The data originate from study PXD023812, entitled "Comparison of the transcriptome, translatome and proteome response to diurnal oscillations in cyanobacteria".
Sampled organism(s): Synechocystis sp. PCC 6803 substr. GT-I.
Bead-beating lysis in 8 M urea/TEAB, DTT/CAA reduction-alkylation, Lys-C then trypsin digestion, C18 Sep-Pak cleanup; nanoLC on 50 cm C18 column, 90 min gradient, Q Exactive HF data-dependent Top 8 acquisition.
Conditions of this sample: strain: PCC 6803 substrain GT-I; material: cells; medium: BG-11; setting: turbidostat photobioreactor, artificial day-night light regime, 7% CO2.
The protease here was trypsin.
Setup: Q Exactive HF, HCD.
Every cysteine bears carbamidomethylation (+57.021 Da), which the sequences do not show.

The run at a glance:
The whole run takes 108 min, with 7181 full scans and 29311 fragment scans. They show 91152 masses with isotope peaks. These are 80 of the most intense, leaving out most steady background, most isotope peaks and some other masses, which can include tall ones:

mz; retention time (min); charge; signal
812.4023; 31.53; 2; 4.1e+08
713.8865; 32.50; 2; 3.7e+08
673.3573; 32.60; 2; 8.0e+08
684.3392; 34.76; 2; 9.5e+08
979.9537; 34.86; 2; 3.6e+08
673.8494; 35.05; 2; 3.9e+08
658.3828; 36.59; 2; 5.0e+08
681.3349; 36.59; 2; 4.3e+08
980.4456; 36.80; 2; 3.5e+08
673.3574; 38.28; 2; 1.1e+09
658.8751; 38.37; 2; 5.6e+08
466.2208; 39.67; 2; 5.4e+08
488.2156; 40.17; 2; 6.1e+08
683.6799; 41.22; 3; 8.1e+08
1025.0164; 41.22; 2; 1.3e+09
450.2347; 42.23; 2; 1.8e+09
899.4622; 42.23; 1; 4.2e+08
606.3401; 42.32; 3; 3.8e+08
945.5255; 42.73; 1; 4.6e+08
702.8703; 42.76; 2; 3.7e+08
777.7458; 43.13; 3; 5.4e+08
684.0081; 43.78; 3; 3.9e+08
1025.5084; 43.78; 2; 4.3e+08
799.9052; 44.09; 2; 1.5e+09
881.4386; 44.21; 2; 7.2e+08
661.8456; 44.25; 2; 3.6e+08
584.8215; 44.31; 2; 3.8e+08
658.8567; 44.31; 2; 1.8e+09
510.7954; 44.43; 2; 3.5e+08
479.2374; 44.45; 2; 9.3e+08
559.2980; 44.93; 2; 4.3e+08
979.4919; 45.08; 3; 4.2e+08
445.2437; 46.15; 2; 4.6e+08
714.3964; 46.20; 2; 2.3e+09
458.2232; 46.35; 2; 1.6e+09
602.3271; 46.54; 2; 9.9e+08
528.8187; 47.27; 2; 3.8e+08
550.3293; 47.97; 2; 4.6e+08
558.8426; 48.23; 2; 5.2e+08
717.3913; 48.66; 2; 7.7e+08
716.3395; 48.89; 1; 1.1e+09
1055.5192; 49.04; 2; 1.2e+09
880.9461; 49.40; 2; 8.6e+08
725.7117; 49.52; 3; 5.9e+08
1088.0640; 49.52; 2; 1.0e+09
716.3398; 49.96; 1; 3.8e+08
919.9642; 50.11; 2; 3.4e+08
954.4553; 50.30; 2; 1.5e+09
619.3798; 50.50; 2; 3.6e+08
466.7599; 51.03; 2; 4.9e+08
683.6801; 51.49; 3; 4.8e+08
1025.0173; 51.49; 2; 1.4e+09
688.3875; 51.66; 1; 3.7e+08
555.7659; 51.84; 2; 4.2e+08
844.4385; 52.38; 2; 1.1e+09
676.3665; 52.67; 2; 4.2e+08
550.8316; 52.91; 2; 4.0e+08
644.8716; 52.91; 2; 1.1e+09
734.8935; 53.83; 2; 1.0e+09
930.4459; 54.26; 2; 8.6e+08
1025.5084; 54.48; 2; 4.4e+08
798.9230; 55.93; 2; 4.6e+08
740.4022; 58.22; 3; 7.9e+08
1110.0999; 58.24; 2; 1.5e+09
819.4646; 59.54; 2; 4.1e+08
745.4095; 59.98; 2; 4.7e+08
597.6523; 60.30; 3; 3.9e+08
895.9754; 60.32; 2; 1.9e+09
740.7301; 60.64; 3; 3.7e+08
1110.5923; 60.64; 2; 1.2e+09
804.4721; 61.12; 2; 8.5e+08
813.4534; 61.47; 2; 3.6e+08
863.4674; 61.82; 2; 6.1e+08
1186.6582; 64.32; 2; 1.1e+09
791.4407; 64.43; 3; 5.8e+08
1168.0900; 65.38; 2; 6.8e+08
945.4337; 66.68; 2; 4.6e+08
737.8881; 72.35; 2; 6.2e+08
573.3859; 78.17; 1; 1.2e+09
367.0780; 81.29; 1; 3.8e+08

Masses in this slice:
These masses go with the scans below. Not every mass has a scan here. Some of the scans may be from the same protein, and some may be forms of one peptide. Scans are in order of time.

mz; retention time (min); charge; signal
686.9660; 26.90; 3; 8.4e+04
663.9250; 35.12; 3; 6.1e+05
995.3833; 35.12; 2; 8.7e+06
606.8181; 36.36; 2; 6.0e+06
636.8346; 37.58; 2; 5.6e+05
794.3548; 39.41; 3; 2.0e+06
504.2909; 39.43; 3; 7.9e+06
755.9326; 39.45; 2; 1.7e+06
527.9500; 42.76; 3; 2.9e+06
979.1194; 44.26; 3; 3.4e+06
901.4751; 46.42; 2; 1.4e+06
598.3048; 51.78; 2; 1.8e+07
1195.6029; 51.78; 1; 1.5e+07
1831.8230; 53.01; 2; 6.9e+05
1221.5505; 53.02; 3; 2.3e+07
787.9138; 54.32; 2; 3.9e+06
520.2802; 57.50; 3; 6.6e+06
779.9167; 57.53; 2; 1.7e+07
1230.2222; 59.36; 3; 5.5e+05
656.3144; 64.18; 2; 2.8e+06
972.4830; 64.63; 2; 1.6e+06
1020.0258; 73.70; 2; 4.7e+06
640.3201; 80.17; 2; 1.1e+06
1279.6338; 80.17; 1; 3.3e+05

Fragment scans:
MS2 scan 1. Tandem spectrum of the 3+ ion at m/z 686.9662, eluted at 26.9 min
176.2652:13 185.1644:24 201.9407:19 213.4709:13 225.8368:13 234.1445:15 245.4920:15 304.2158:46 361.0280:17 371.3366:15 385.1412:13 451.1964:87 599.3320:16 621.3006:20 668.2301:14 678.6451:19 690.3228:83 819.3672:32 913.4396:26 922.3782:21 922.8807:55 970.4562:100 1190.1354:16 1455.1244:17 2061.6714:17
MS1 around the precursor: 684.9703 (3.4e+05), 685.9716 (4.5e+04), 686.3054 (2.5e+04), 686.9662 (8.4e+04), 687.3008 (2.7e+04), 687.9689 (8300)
Call: unidentified

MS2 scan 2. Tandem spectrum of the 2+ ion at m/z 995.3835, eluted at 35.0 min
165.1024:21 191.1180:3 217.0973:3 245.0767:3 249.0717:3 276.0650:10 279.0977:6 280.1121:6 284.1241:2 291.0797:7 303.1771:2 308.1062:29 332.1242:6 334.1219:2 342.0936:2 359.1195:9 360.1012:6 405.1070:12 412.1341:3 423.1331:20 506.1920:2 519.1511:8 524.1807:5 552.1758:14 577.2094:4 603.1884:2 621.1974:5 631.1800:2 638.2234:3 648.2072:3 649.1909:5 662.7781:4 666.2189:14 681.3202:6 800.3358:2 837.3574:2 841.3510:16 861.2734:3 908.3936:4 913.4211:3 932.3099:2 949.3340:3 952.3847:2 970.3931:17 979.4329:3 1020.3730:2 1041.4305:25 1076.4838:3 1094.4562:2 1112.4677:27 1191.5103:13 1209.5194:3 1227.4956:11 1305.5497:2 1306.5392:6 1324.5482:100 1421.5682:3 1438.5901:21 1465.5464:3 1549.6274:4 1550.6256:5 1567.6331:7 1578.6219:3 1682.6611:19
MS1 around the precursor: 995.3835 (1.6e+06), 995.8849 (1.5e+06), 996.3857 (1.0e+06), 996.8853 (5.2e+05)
Call: FCDENPDAAECRIYDD - secure
From: Ssl3364 protein (ssl3364, P73654)
Ion assignments: 249.0717: y(2), 412.1341: y(3), 681.3202: y(5), 841.3510: y(6), 970.3931: y(7), 1041.4305: y(8), 1112.4677: y(9), 1227.4956: y(10), 1324.5482: y(11), 662.7781: y(11)²⁺, 1438.5901: y(12), 1567.6331: y(13), 1682.6611: y(14), 308.1062: b(2), 423.1331: b(3), 552.1758: b(4), 666.2189: b(5), 949.3340: b(8), 1020.3730: b(9), 1465.5464: b(12), 1578.6219: b(13), 952.3847: y(7)-H2O, 1094.4562: y(9)-H2O, 1306.5392: y(11)-H2O, 1421.5682: y(12)-NH3, 1549.6274: y(13)-H2O, 648.2072: b(5)-H2O, 649.1909: b(5)-NH3, 861.2734: b(7)-NH3, 932.3099: b(8)-NH3, 280.1121: a(2), 524.1807: a(4), 638.2234: a(5), 245.0767: internal DE, 276.0650: internal CD, 279.0977: internal YD, 284.1241: internal PDA, 359.1195: internal DEN, 405.1070: internal CDE, 519.1511: internal CDEN, 1550.6256: y(13)-H2O M+1

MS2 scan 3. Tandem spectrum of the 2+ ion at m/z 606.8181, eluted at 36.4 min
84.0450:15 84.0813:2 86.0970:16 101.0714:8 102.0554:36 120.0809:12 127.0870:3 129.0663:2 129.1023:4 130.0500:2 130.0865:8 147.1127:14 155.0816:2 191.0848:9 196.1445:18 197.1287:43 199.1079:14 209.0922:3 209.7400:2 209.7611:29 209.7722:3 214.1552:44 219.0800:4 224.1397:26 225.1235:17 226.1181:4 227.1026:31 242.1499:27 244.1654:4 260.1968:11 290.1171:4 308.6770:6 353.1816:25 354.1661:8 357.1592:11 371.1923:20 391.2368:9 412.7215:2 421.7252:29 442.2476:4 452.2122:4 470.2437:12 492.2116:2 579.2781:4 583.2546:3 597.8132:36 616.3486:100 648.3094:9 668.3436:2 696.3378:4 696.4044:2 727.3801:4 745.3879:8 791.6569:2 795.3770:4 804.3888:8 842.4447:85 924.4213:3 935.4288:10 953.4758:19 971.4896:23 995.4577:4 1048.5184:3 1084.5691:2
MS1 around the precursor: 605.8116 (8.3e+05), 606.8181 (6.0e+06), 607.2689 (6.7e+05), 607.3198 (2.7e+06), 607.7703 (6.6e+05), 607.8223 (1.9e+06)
Call: QLEPEPGAMLK - secure
From: Small ribosomal subunit protein bS1A (rps1A, P73530)
Ion assignments: 147.1127: y(1), 260.1968: y(2), 391.2368: y(3), 616.3486: y(6), 308.6770: y(6)²⁺, 745.3879: y(7), 842.4447: y(8), 421.7252: y(8)²⁺, 971.4896: y(9), 1084.5691: y(10), 242.1499: b(2), 371.1923: b(3), 129.1023: y(1)-H2O, 130.0865: y(1)-NH3, 727.3801: y(7)-H2O, 412.7215: y(8)-H2O²⁺, 953.4758: y(9)-H2O, 224.1397: b(2)-H2O, 225.1235: b(2)-NH3, 353.1816: b(3)-H2O, 354.1661: b(3)-NH3, 579.2781: b(5)-H2O, 804.3888: b(8)-H2O, 935.4288: b(9)-H2O, 1048.5184: b(10)-H2O, 101.0714: a(1), 214.1552: a(2), 597.8132: parent-H2O²⁺, 127.0870: internal PG-CO, 129.0663: internal GA, 155.0816: internal PG, 199.1079: internal EP-CO, 209.0922: internal EP-H2O, 226.1181: internal PGA, 227.1026: internal EP, 357.1592: internal PGAM, 452.2122: internal PEPGA, 470.2437: internal PGAML, 583.2546: internal PEPGAM, 84.0450: immonium E-H2O, 84.0813: immonium K-NH3, 86.0970: immonium L/I, 102.0554: immonium E
Further peaks fit a co-eluting peptide: M[Oxidation]AAEFPDNFR/2 at m/z 607.27, with 219.0800: b(2), 290.1171: b(3), 648.3094: y(5), 795.3770: y(6), 924.4213: y(7), 995.4577: y(8)

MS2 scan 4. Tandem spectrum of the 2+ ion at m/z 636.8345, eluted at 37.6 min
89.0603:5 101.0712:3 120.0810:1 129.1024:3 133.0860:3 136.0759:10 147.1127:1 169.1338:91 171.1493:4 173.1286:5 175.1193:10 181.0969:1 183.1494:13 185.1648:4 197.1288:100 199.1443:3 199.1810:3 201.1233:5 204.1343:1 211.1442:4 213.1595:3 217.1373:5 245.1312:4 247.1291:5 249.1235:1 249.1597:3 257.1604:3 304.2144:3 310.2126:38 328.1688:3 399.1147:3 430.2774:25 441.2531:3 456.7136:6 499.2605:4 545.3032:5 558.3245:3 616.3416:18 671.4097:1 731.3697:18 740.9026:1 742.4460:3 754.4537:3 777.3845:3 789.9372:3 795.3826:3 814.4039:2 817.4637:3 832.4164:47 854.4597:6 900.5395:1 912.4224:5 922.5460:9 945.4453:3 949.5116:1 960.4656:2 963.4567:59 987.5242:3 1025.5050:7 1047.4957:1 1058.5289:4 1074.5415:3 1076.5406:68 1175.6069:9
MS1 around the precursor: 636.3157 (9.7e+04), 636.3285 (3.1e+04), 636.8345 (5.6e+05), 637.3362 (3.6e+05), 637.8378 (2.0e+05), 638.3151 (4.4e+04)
Call: PVIMTDADGVVR - secure
From: Photosystem II CP47 reaction center protein (psbB, P05429)
Ion assignments: 175.1193: y(1), 430.2774: y(4), 545.3032: y(5), 616.3416: y(6), 731.3697: y(7), 832.4164: y(8), 963.4567: y(9), 1076.5406: y(10), 1175.6069: y(11), 197.1288: b(2), 310.2126: b(3), 441.2531: b(4), 257.1604: y(2)-NH3, 814.4039: y(8)-H2O, 945.4453: y(9)-H2O, 1058.5289: y(10)-H2O, 169.1338: a(2), 171.1493: internal VV-CO, 185.1648: internal VI-CO, 199.1443: internal VV, 213.1595: internal VI, 217.1373: internal IM-CO, 245.1312: internal IM

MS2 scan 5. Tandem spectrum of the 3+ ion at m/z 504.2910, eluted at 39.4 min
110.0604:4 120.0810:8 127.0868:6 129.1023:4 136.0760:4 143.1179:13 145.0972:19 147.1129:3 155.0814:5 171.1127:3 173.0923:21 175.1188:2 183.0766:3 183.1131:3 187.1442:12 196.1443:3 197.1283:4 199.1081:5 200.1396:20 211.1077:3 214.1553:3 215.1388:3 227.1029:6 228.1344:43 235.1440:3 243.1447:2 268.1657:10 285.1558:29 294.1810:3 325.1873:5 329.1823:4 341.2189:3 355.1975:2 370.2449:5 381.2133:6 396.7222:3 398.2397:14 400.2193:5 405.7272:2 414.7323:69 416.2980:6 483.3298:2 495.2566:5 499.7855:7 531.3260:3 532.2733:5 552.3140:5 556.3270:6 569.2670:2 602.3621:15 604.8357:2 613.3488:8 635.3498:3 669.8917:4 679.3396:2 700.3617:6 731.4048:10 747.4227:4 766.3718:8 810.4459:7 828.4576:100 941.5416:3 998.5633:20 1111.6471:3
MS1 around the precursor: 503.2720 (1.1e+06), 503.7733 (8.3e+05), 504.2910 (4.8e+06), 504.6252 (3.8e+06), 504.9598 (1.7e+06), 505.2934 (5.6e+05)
Call: ATINIGIPEADRIK - secure
From: Protein MrgA (mrgA, P73321)
Ion assignments: 147.1129: y(1), 416.2980: y(3), 531.3260: y(4), 602.3621: y(5), 731.4048: y(6), 828.4576: y(7), 414.7323: y(7)²⁺, 941.5416: y(8), 998.5633: y(9), 499.7855: y(9)²⁺, 1111.6471: y(10), 556.3270: y(10)²⁺, 613.3488: y(11)²⁺, 669.8917: y(12)²⁺, 173.0923: b(2), 400.2193: b(4), 129.1023: y(1)-H2O, 200.1396: y(3)-NH3²⁺, 810.4459: y(7)-H2O, 405.7272: y(7)-H2O²⁺, 604.8357: y(11)-NH3²⁺, 155.0814: b(2)-H2O, 268.1657: b(3)-H2O, 552.3140: b(6)-H2O, 145.0972: a(2), 143.1179: internal IG-CO, 171.1127: internal IG, 187.1442: internal TI-CO, 197.1283: internal TI-H2O, 199.1081: internal PE-CO, 215.1388: internal TI, 227.1029: internal PE, 228.1344: internal IN, 285.1558: internal NIG, 329.1823: internal TIN, 341.2189: internal INI, 398.2397: internal INIG, 569.2670: internal PEADR

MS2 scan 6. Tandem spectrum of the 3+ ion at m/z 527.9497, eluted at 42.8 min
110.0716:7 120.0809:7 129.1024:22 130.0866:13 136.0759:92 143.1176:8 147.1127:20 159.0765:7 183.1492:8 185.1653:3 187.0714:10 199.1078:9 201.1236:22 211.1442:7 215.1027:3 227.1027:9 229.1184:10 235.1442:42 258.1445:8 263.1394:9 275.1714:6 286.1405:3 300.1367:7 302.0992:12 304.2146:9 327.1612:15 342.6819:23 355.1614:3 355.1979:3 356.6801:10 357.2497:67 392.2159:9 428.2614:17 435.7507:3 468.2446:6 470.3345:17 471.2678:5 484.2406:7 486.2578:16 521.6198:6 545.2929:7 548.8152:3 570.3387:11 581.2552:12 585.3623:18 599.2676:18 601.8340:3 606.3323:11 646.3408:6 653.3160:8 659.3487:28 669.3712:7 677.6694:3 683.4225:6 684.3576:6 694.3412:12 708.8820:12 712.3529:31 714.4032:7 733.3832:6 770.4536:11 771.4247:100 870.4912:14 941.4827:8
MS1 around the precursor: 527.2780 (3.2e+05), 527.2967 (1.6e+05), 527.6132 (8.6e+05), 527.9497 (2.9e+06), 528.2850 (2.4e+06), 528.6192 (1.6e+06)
Call: [Delta:H(2)C(2)]-EAKEDLVGEDLPLK - probable
From: Small ribosomal subunit protein bS1A (rps1A, P73530)
Ion assignments: 147.1127: y(1), 357.2497: y(3), 470.3345: y(4), 585.3623: y(5), 714.4032: y(6), 771.4247: y(7), 870.4912: y(8), 435.7507: y(8)²⁺, 227.1027: b(2), 355.1979: b(3), 484.2406: b(4), 599.2676: b(5), 300.1367: b(5)²⁺, 712.3529: b(6), 356.6801: b(6)²⁺, 129.1024: y(1)-H2O, 130.0866: y(1)-NH3, 669.3712: y(12)-H2O²⁺, 581.2552: b(5)-H2O, 694.3412: b(6)-H2O, 653.3160: b(12)-NH3²⁺, 199.1078: a(2), 684.3576: a(6), 159.0765: internal GE-CO, 183.1492: internal LP-CO, 187.0714: internal GE, 201.1236: internal DL-CO, 211.1442: internal LP, 229.1184: internal DL, 258.1445: internal KE, 286.1405: internal VGE, 302.0992: internal GED, 486.2578: internal KEDL

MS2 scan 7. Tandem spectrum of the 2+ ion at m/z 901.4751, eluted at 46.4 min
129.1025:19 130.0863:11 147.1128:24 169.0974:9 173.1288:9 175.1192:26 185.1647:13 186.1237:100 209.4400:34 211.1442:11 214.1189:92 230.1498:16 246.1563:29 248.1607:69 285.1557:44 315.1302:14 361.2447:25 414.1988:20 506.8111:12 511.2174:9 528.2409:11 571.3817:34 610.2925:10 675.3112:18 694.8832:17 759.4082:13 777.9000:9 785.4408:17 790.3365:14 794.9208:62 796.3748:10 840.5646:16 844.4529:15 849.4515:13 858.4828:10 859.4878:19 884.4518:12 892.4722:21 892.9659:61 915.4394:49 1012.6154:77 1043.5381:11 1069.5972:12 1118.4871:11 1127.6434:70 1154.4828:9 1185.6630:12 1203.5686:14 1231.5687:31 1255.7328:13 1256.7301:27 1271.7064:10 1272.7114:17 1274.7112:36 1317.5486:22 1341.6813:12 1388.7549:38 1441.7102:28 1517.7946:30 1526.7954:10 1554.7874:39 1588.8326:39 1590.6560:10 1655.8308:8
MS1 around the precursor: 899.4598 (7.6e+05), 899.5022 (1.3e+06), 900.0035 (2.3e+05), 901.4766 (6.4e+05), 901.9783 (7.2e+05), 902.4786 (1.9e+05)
Call: no peptide assigned

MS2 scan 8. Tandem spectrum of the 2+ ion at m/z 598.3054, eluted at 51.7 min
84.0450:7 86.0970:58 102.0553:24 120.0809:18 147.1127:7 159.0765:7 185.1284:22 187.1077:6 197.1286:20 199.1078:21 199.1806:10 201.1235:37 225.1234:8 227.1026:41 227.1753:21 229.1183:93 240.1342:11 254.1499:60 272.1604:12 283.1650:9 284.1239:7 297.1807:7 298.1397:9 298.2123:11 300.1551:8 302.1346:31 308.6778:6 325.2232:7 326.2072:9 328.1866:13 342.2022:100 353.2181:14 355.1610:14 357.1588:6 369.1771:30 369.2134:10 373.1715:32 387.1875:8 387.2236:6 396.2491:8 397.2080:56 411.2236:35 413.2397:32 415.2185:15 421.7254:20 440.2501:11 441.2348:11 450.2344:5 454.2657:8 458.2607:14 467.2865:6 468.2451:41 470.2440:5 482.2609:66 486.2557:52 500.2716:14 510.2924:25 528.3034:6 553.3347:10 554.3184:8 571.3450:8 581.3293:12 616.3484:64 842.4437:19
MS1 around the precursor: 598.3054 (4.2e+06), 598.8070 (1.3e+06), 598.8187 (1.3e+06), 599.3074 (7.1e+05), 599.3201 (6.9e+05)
Against scan 3, this peptide measures about 17.03 Da lighter. Recurring here: scan 3's y(1), y(6), y(6)²⁺, y(8) and y(8)²⁺. Moved by the same mass: that scan's b(2) to 225.1234.
Call: [Gln->pyro-Glu]-QLEPEPGAMLK - probable
From: Small ribosomal subunit protein bS1A (rps1A, P73530)
Ion assignments: 147.1127: y(1), 616.3484: y(6), 308.6778: y(6)²⁺, 842.4437: y(8), 421.7254: y(8)²⁺, 225.1234: b(2), 84.0450: a(1), 197.1286: a(2), 86.0970: immonium L/I, 102.0553: immonium E

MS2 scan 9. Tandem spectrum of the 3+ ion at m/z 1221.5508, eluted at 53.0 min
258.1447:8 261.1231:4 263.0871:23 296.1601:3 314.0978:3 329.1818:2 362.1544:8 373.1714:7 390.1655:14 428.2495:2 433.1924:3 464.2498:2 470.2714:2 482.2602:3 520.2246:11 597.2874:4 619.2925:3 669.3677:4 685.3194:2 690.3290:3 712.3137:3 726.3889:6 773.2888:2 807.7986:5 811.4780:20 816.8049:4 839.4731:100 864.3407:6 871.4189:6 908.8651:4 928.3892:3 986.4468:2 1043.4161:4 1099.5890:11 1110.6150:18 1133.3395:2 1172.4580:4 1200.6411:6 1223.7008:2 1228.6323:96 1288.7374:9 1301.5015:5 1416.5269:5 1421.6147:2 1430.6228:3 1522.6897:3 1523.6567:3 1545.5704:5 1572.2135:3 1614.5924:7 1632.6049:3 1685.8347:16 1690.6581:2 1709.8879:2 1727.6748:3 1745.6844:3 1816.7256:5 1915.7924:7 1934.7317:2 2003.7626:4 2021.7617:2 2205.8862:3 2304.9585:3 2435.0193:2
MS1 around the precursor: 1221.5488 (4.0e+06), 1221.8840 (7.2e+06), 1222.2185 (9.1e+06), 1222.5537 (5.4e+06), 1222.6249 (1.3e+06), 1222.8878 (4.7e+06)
Call: RLAEAQGIPYEPPTSVDDTDDEEDESLAVSAVDE - probable
From: Small ribosomal subunit protein bS1A (rps1A, P73530)
Ion assignments: 263.0871: y(2), 362.1544: y(3), 433.1924: y(4), 520.2246: y(5), 619.2925: y(6), 690.3290: y(7), 2435.0193: y(23), 470.2714: b(4), 669.3677: b(6), 726.3889: b(7), 839.4731: b(8), 1099.5890: b(10), 1228.6323: b(11), 1709.8879: b(16), 1430.6228: b(26)²⁺, 1522.6897: b(28)²⁺, 1572.2135: b(29)²⁺, 1421.6147: b(26)-H2O²⁺, 811.4780: a(8), 1200.6411: a(11), 258.1447: internal AVS, 261.1231: internal PY, 296.1601: internal PPT, 329.1818: internal AVSA, 373.1714: internal SAVD, 390.1655: internal PYE, 482.2602: internal PPTSV, 597.2874: internal PPTSVD, 685.3194: internal PYEPPT

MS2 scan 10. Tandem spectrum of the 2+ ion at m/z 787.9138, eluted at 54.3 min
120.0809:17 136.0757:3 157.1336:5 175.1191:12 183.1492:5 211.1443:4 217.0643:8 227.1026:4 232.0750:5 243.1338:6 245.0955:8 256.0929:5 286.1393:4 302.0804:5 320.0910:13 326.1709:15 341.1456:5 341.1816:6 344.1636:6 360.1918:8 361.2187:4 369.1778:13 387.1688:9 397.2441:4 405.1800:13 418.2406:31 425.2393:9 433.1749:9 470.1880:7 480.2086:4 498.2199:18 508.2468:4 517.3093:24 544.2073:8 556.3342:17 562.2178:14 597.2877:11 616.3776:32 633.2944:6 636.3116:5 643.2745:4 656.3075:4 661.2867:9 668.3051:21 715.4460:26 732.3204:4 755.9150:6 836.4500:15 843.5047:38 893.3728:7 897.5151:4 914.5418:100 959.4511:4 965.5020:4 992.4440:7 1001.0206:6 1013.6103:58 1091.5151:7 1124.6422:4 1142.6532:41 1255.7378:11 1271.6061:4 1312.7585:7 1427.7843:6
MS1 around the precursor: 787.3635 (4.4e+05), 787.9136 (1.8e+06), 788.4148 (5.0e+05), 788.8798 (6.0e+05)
Call: M[Oxidation]N[Deamidated]GLEVAQVVVGSVR - secure
From: Small ribosomal subunit protein bS1A (rps1A, P73530)
Ion assignments: 175.1191: y(1), 361.2187: y(3), 418.2406: y(4), 517.3093: y(5), 616.3776: y(6), 715.4460: y(7), 843.5047: y(8), 914.5418: y(9), 1013.6103: y(10), 1142.6532: y(11), 1255.7378: y(12), 1312.7585: y(13), 1427.7843: y(14), 320.0910: b(3), 433.1749: b(4), 562.2178: b(5), 661.2867: b(6), 732.3204: b(7), 959.4511: b(9), 897.5151: y(9)-NH3, 1124.6422: y(11)-H2O, 256.0929: b(3)-CH4SO, 302.0804: b(3)-H2O, 369.1778: b(4)-CH4SO, 498.2199: b(5)-CH4SO, 544.2073: b(5)-H2O, 597.2877: b(6)-CH4SO, 643.2745: b(6)-H2O, 405.1800: a(4), 633.2944: a(6), 755.9150: parent-CH4SO²⁺, 243.1338: internal LE, 286.1393: internal N[Deamidated]GL

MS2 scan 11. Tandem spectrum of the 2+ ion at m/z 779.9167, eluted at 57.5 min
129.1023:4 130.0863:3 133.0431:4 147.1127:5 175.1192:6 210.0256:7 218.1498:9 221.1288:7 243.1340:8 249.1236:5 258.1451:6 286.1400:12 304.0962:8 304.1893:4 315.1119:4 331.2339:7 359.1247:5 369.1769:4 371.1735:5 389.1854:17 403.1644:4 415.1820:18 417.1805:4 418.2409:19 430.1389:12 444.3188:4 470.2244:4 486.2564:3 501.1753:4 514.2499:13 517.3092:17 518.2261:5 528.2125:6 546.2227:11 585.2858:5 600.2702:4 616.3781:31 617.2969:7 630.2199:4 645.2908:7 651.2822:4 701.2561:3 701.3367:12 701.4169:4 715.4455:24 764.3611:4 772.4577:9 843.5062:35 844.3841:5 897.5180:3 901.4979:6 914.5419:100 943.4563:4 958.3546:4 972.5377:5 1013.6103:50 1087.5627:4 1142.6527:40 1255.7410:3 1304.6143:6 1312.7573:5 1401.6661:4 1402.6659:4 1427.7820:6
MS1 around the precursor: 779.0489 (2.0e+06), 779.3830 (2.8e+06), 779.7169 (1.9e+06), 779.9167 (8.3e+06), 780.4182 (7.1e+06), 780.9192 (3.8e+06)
Relative to scan 10, the neutral mass is about 15.99 Da lighter. Recurring here: scan 10's y(7), y(8), y(9), y(10), y(11), y(12), y(13) and y(14). Moved by the same mass: scan 10's b(3) to 304.0962, b(4) to 417.1805, b(5) to 546.2227, b(6) to 645.2908, b(9) to 943.4563.
Call: MN[Deamidated]GLEVAQVVVGSVR - secure
From: Small ribosomal subunit protein bS1A (rps1A, P73530)
Ion assignments: 175.1192: y(1), 418.2409: y(4), 517.3092: y(5), 616.3781: y(6), 715.4455: y(7), 843.5062: y(8), 914.5419: y(9), 1013.6103: y(10), 1142.6527: y(11), 1255.7410: y(12), 1312.7573: y(13), 1427.7820: y(14), 304.0962: b(3), 417.1805: b(4), 546.2227: b(5), 645.2908: b(6), 844.3841: b(8), 943.4563: b(9), 897.5180: y(9)-NH3, 528.2125: b(5)-H2O, 389.1854: a(4), 518.2261: a(5), 617.2969: a(6), 243.1340: internal LE, 286.1400: internal N[Deamidated]GL, 415.1820: internal N[Deamidated]GLE

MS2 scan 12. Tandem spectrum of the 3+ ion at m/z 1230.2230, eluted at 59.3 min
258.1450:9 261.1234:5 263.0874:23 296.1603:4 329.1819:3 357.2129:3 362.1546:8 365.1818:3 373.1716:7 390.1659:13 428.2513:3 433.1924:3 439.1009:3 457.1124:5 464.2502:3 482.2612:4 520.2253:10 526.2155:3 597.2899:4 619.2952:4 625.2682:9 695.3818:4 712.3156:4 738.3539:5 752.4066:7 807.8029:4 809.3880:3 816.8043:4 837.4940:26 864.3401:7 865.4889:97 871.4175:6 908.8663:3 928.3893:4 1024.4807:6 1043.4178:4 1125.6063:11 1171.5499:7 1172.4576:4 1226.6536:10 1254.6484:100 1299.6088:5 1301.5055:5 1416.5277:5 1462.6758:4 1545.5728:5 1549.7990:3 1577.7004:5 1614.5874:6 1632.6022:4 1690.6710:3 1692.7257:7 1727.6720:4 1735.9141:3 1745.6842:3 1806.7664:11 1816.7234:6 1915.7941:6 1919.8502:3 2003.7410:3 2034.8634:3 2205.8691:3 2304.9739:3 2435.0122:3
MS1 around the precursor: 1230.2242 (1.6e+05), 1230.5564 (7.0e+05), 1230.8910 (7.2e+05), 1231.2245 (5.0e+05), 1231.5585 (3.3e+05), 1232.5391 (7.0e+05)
Call: [Delta:H(2)C(2)]-RLAEAQGIPYEPPTSVDDTDDEEDESLAVSAVDE - outside chance
From: Small ribosomal subunit protein bS1A (rps1A, P73530), if the peptide is right
Ion assignments: 263.0874: y(2), 362.1546: y(3), 433.1924: y(4), 520.2253: y(5), 619.2952: y(6), 2435.0122: y(23), 695.3818: b(6), 752.4066: b(7), 865.4889: b(8), 1125.6063: b(10), 1254.6484: b(11), 1549.7990: b(14), 1735.9141: b(16), 837.4940: a(8), 1226.6536: a(11), 258.1450: internal AVS, 261.1234: internal PY, 296.1603: internal PPT, 329.1819: internal AVSA, 357.2129: internal VSAV, 373.1716: internal SAVD, 390.1659: internal PYE, 482.2612: internal PPTSV, 597.2899: internal PPTSVD

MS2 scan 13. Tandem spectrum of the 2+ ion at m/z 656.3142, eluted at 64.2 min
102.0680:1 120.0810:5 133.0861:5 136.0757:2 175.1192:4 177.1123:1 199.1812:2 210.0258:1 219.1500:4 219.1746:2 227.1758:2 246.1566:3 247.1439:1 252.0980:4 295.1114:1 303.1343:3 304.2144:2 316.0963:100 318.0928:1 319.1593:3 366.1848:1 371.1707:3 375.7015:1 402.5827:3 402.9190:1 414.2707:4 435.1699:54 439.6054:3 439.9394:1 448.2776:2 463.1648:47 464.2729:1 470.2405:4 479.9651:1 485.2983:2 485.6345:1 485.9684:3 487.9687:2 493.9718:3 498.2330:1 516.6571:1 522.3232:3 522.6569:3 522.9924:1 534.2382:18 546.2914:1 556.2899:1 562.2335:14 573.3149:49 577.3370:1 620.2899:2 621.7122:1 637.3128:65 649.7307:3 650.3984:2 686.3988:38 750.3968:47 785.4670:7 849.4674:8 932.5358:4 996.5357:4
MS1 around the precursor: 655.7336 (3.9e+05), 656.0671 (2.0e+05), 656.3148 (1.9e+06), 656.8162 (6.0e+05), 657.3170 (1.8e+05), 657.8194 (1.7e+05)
Call: [Gln->pyro-Glu]-QGM[Oxidation]FVLPFM[Oxidation]AR - secure
From: Photosystem II CP47 reaction center protein (psbB, P05429)
Ion assignments: 175.1192: y(1), 246.1566: y(2), 637.3128: y(5), 319.1593: y(5)²⁺, 750.3968: y(6), 375.7015: y(6)²⁺, 849.4674: y(7), 996.5357: y(8), 316.0963: b(3), 463.1648: b(4), 562.2335: b(5), 573.3149: y(5)-CH4SO, 620.2899: y(5)-NH3, 686.3988: y(6)-CH4SO, 785.4670: y(7)-CH4SO, 932.5358: y(8)-CH4SO, 252.0980: b(3)-CH4SO, 498.2330: b(5)-CH4SO, 435.1699: a(4), 534.2382: a(5), 219.1500: internal FV-CO, 247.1439: internal FV, 295.1114: internal M[Oxidation]F, 120.0810: immonium F

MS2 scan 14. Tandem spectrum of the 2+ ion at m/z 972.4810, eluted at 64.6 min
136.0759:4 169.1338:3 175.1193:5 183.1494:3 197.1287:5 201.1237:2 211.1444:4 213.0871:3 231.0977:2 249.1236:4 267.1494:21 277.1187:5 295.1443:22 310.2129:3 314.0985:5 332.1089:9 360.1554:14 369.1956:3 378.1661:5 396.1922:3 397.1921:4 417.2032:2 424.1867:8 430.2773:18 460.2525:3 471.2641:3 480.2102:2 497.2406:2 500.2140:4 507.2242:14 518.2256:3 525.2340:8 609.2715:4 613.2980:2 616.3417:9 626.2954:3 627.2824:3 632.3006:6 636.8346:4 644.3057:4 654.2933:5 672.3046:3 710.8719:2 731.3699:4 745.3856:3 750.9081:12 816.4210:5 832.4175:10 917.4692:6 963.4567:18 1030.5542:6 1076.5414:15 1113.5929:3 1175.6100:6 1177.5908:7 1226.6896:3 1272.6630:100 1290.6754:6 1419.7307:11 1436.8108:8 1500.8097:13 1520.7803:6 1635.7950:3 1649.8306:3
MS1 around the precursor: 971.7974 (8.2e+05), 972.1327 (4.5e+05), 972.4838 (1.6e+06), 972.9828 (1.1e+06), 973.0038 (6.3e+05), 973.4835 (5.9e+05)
Compared with scan 4, the neutral mass is about 671.29 Da heavier. Shared peaks include that scan's y(1), y(4), y(6), y(7), y(8), y(9), y(10) and y(11).
Call: FFETFPVIMTDADGVVR - secure
From: Photosystem II CP47 reaction center protein (psbB, P05429)
Ion assignments: 175.1193: y(1), 430.2773: y(4), 616.3417: y(6), 731.3699: y(7), 832.4175: y(8), 963.4567: y(9), 1076.5414: y(10), 1175.6100: y(11), 1272.6630: y(12), 636.8346: y(12)²⁺, 1419.7307: y(13), 1520.7803: y(14), 1649.8306: y(15), 295.1443: b(2), 424.1867: b(3), 525.2340: b(4), 672.3046: b(5), 507.2242: b(4)-H2O, 654.2933: b(5)-H2O, 267.1494: a(2), 396.1922: a(3), 497.2406: a(4), 644.3057: a(5), 169.1338: internal PV-CO, 197.1287: internal PV, 213.0871: internal ET-H2O, 231.0977: internal ET, 249.1236: internal TF, 277.1187: internal FE, 310.2129: internal PVI, 360.1554: internal FET-H2O, 378.1661: internal FET

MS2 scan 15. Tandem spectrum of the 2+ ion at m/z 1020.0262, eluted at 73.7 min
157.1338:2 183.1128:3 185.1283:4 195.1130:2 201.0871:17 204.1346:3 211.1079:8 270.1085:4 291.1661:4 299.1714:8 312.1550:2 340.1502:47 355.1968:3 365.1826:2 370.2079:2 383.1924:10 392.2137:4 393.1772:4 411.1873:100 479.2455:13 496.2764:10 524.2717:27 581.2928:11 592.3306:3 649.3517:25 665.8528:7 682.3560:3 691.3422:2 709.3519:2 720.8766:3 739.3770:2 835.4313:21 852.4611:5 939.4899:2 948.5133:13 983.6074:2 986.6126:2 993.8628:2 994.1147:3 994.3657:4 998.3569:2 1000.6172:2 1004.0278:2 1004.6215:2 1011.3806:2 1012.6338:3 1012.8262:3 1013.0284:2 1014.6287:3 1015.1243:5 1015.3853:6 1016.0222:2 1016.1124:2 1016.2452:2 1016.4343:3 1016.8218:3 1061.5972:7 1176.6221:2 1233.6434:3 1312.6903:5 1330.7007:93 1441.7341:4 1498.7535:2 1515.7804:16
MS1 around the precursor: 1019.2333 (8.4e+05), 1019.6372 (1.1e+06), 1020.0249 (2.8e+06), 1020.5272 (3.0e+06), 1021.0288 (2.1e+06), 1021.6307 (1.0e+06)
Call: [Gln->pyro-Glu]-QVEALGQPGDILWGLSTSGK - secure
From: Phosphoheptose isomerase (gmhA, Q55797)
Ion assignments: 204.1346: y(2), 291.1661: y(3), 392.2137: y(4), 479.2455: y(5), 592.3306: y(6), 649.3517: y(7), 835.4313: y(8), 948.5133: y(9), 1061.5972: y(10), 1176.6221: y(11), 1233.6434: y(12), 1330.7007: y(13), 665.8528: y(13)²⁺, 1515.7804: y(15), 211.1079: b(2), 340.1502: b(3), 411.1873: b(4), 524.2717: b(5), 581.2928: b(6), 709.3519: b(7), 1312.6903: y(13)-H2O, 1441.7341: y(14)-NH3, 720.8766: y(14)-H2O²⁺, 1498.7535: y(15)-NH3, 393.1772: b(4)-H2O, 691.3422: b(7)-H2O, 183.1128: a(2), 312.1550: a(3), 383.1924: a(4), 496.2764: a(5), 157.1338: internal AL-CO, 185.1283: internal AL, 201.0871: internal EA, 270.1085: internal PGD, 299.1714: internal LGQ, 370.2079: internal ALGQ, 682.3560: internal PGDILW

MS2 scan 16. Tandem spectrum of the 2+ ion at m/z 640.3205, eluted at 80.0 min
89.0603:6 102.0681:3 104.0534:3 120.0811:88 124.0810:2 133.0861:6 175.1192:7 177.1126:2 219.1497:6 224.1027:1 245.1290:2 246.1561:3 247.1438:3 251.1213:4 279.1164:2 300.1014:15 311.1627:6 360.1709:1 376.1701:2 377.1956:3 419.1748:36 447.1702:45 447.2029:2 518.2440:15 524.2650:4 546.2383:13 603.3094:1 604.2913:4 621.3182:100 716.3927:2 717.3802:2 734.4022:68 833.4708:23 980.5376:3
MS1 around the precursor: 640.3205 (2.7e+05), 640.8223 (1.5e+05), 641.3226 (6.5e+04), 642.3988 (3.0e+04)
Call: [Gln->pyro-Glu]-QGMFVLPFMAR - secure
From: Photosystem II CP47 reaction center protein (psbB, P05429)
Ion assignments: 175.1192: y(1), 246.1561: y(2), 377.1956: y(3), 524.2650: y(4), 621.3182: y(5), 311.1627: y(5)²⁺, 734.4022: y(6), 833.4708: y(7), 980.5376: y(8), 300.1014: b(3), 447.1702: b(4), 546.2383: b(5), 360.1709: y(3)-NH3, 604.2913: y(5)-NH3, 717.3802: y(6)-NH3, 419.1748: a(4), 518.2440: a(5), 219.1497: internal FV-CO, 245.1290: internal PF, 247.1438: internal FV, 251.1213: internal MF-CO, 279.1164: internal MF, 376.1701: internal PFM, 447.2029: internal PFMA, 104.0534: immonium M, 120.0811: immonium F

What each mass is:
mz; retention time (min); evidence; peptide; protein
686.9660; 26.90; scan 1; unknown; -
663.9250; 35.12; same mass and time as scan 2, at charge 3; FCDENPDAAECRIYDD; Ssl3364 protein (P73654)
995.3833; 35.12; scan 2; FCDENPDAAECRIYDD; Ssl3364 protein (P73654)
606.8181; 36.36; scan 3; QLEPEPGAMLK; rps1A
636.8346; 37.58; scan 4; PVIMTDADGVVR; psbB
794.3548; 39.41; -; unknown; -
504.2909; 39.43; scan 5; ATINIGIPEADRIK; mrgA
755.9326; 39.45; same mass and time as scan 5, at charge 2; ATINIGIPEADRIK; mrgA
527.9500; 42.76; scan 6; [Delta:H(2)C(2)]-EAKEDLVGEDLPLK; rps1A
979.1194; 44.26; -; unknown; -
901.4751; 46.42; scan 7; unknown; -
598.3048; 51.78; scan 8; [Gln->pyro-Glu]-QLEPEPGAMLK; rps1A
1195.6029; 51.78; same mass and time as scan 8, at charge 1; [Gln->pyro-Glu]-QLEPEPGAMLK; rps1A
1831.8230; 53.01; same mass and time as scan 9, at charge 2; RLAEAQGIPYEPPTSVDDTDDEEDESLAVSAVDE; rps1A
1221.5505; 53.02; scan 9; RLAEAQGIPYEPPTSVDDTDDEEDESLAVSAVDE; rps1A
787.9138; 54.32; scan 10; M[Oxidation]N[Deamidated]GLEVAQVVVGSVR; rps1A
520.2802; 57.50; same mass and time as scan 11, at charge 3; MN[Deamidated]GLEVAQVVVGSVR; rps1A
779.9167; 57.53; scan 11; MN[Deamidated]GLEVAQVVVGSVR; rps1A
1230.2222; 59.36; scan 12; [Delta:H(2)C(2)]-RLAEAQGIPYEPPTSVDDTDDEEDESLAVSAVDE (only a guess); rps1A, if the peptide is right
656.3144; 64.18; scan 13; [Gln->pyro-Glu]-QGM[Oxidation]FVLPFM[Oxidation]AR; psbB
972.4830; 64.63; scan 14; FFETFPVIMTDADGVVR; psbB
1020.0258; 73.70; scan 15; [Gln->pyro-Glu]-QVEALGQPGDILWGLSTSGK; gmhA
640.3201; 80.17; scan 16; [Gln->pyro-Glu]-QGMFVLPFMAR; psbB
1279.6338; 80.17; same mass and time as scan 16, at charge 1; [Gln->pyro-Glu]-QGMFVLPFMAR; psbB

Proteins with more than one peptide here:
- Scans 3, 6, 8, 9, 10 and 11: 4 peptides of Small ribosomal subunit protein bS1A (rps1A, P73530). These scans cover residues 153-166, 190-204, 265-275 and 295-328 of its 328 residues. Scan 12 may belong here too.
- Scans 4, 13, 14 and 16: 3 peptides of Photosystem II CP47 reaction center protein (psbB, P05429). These scans cover residues 58-68 and 362-378 of its 507 residues.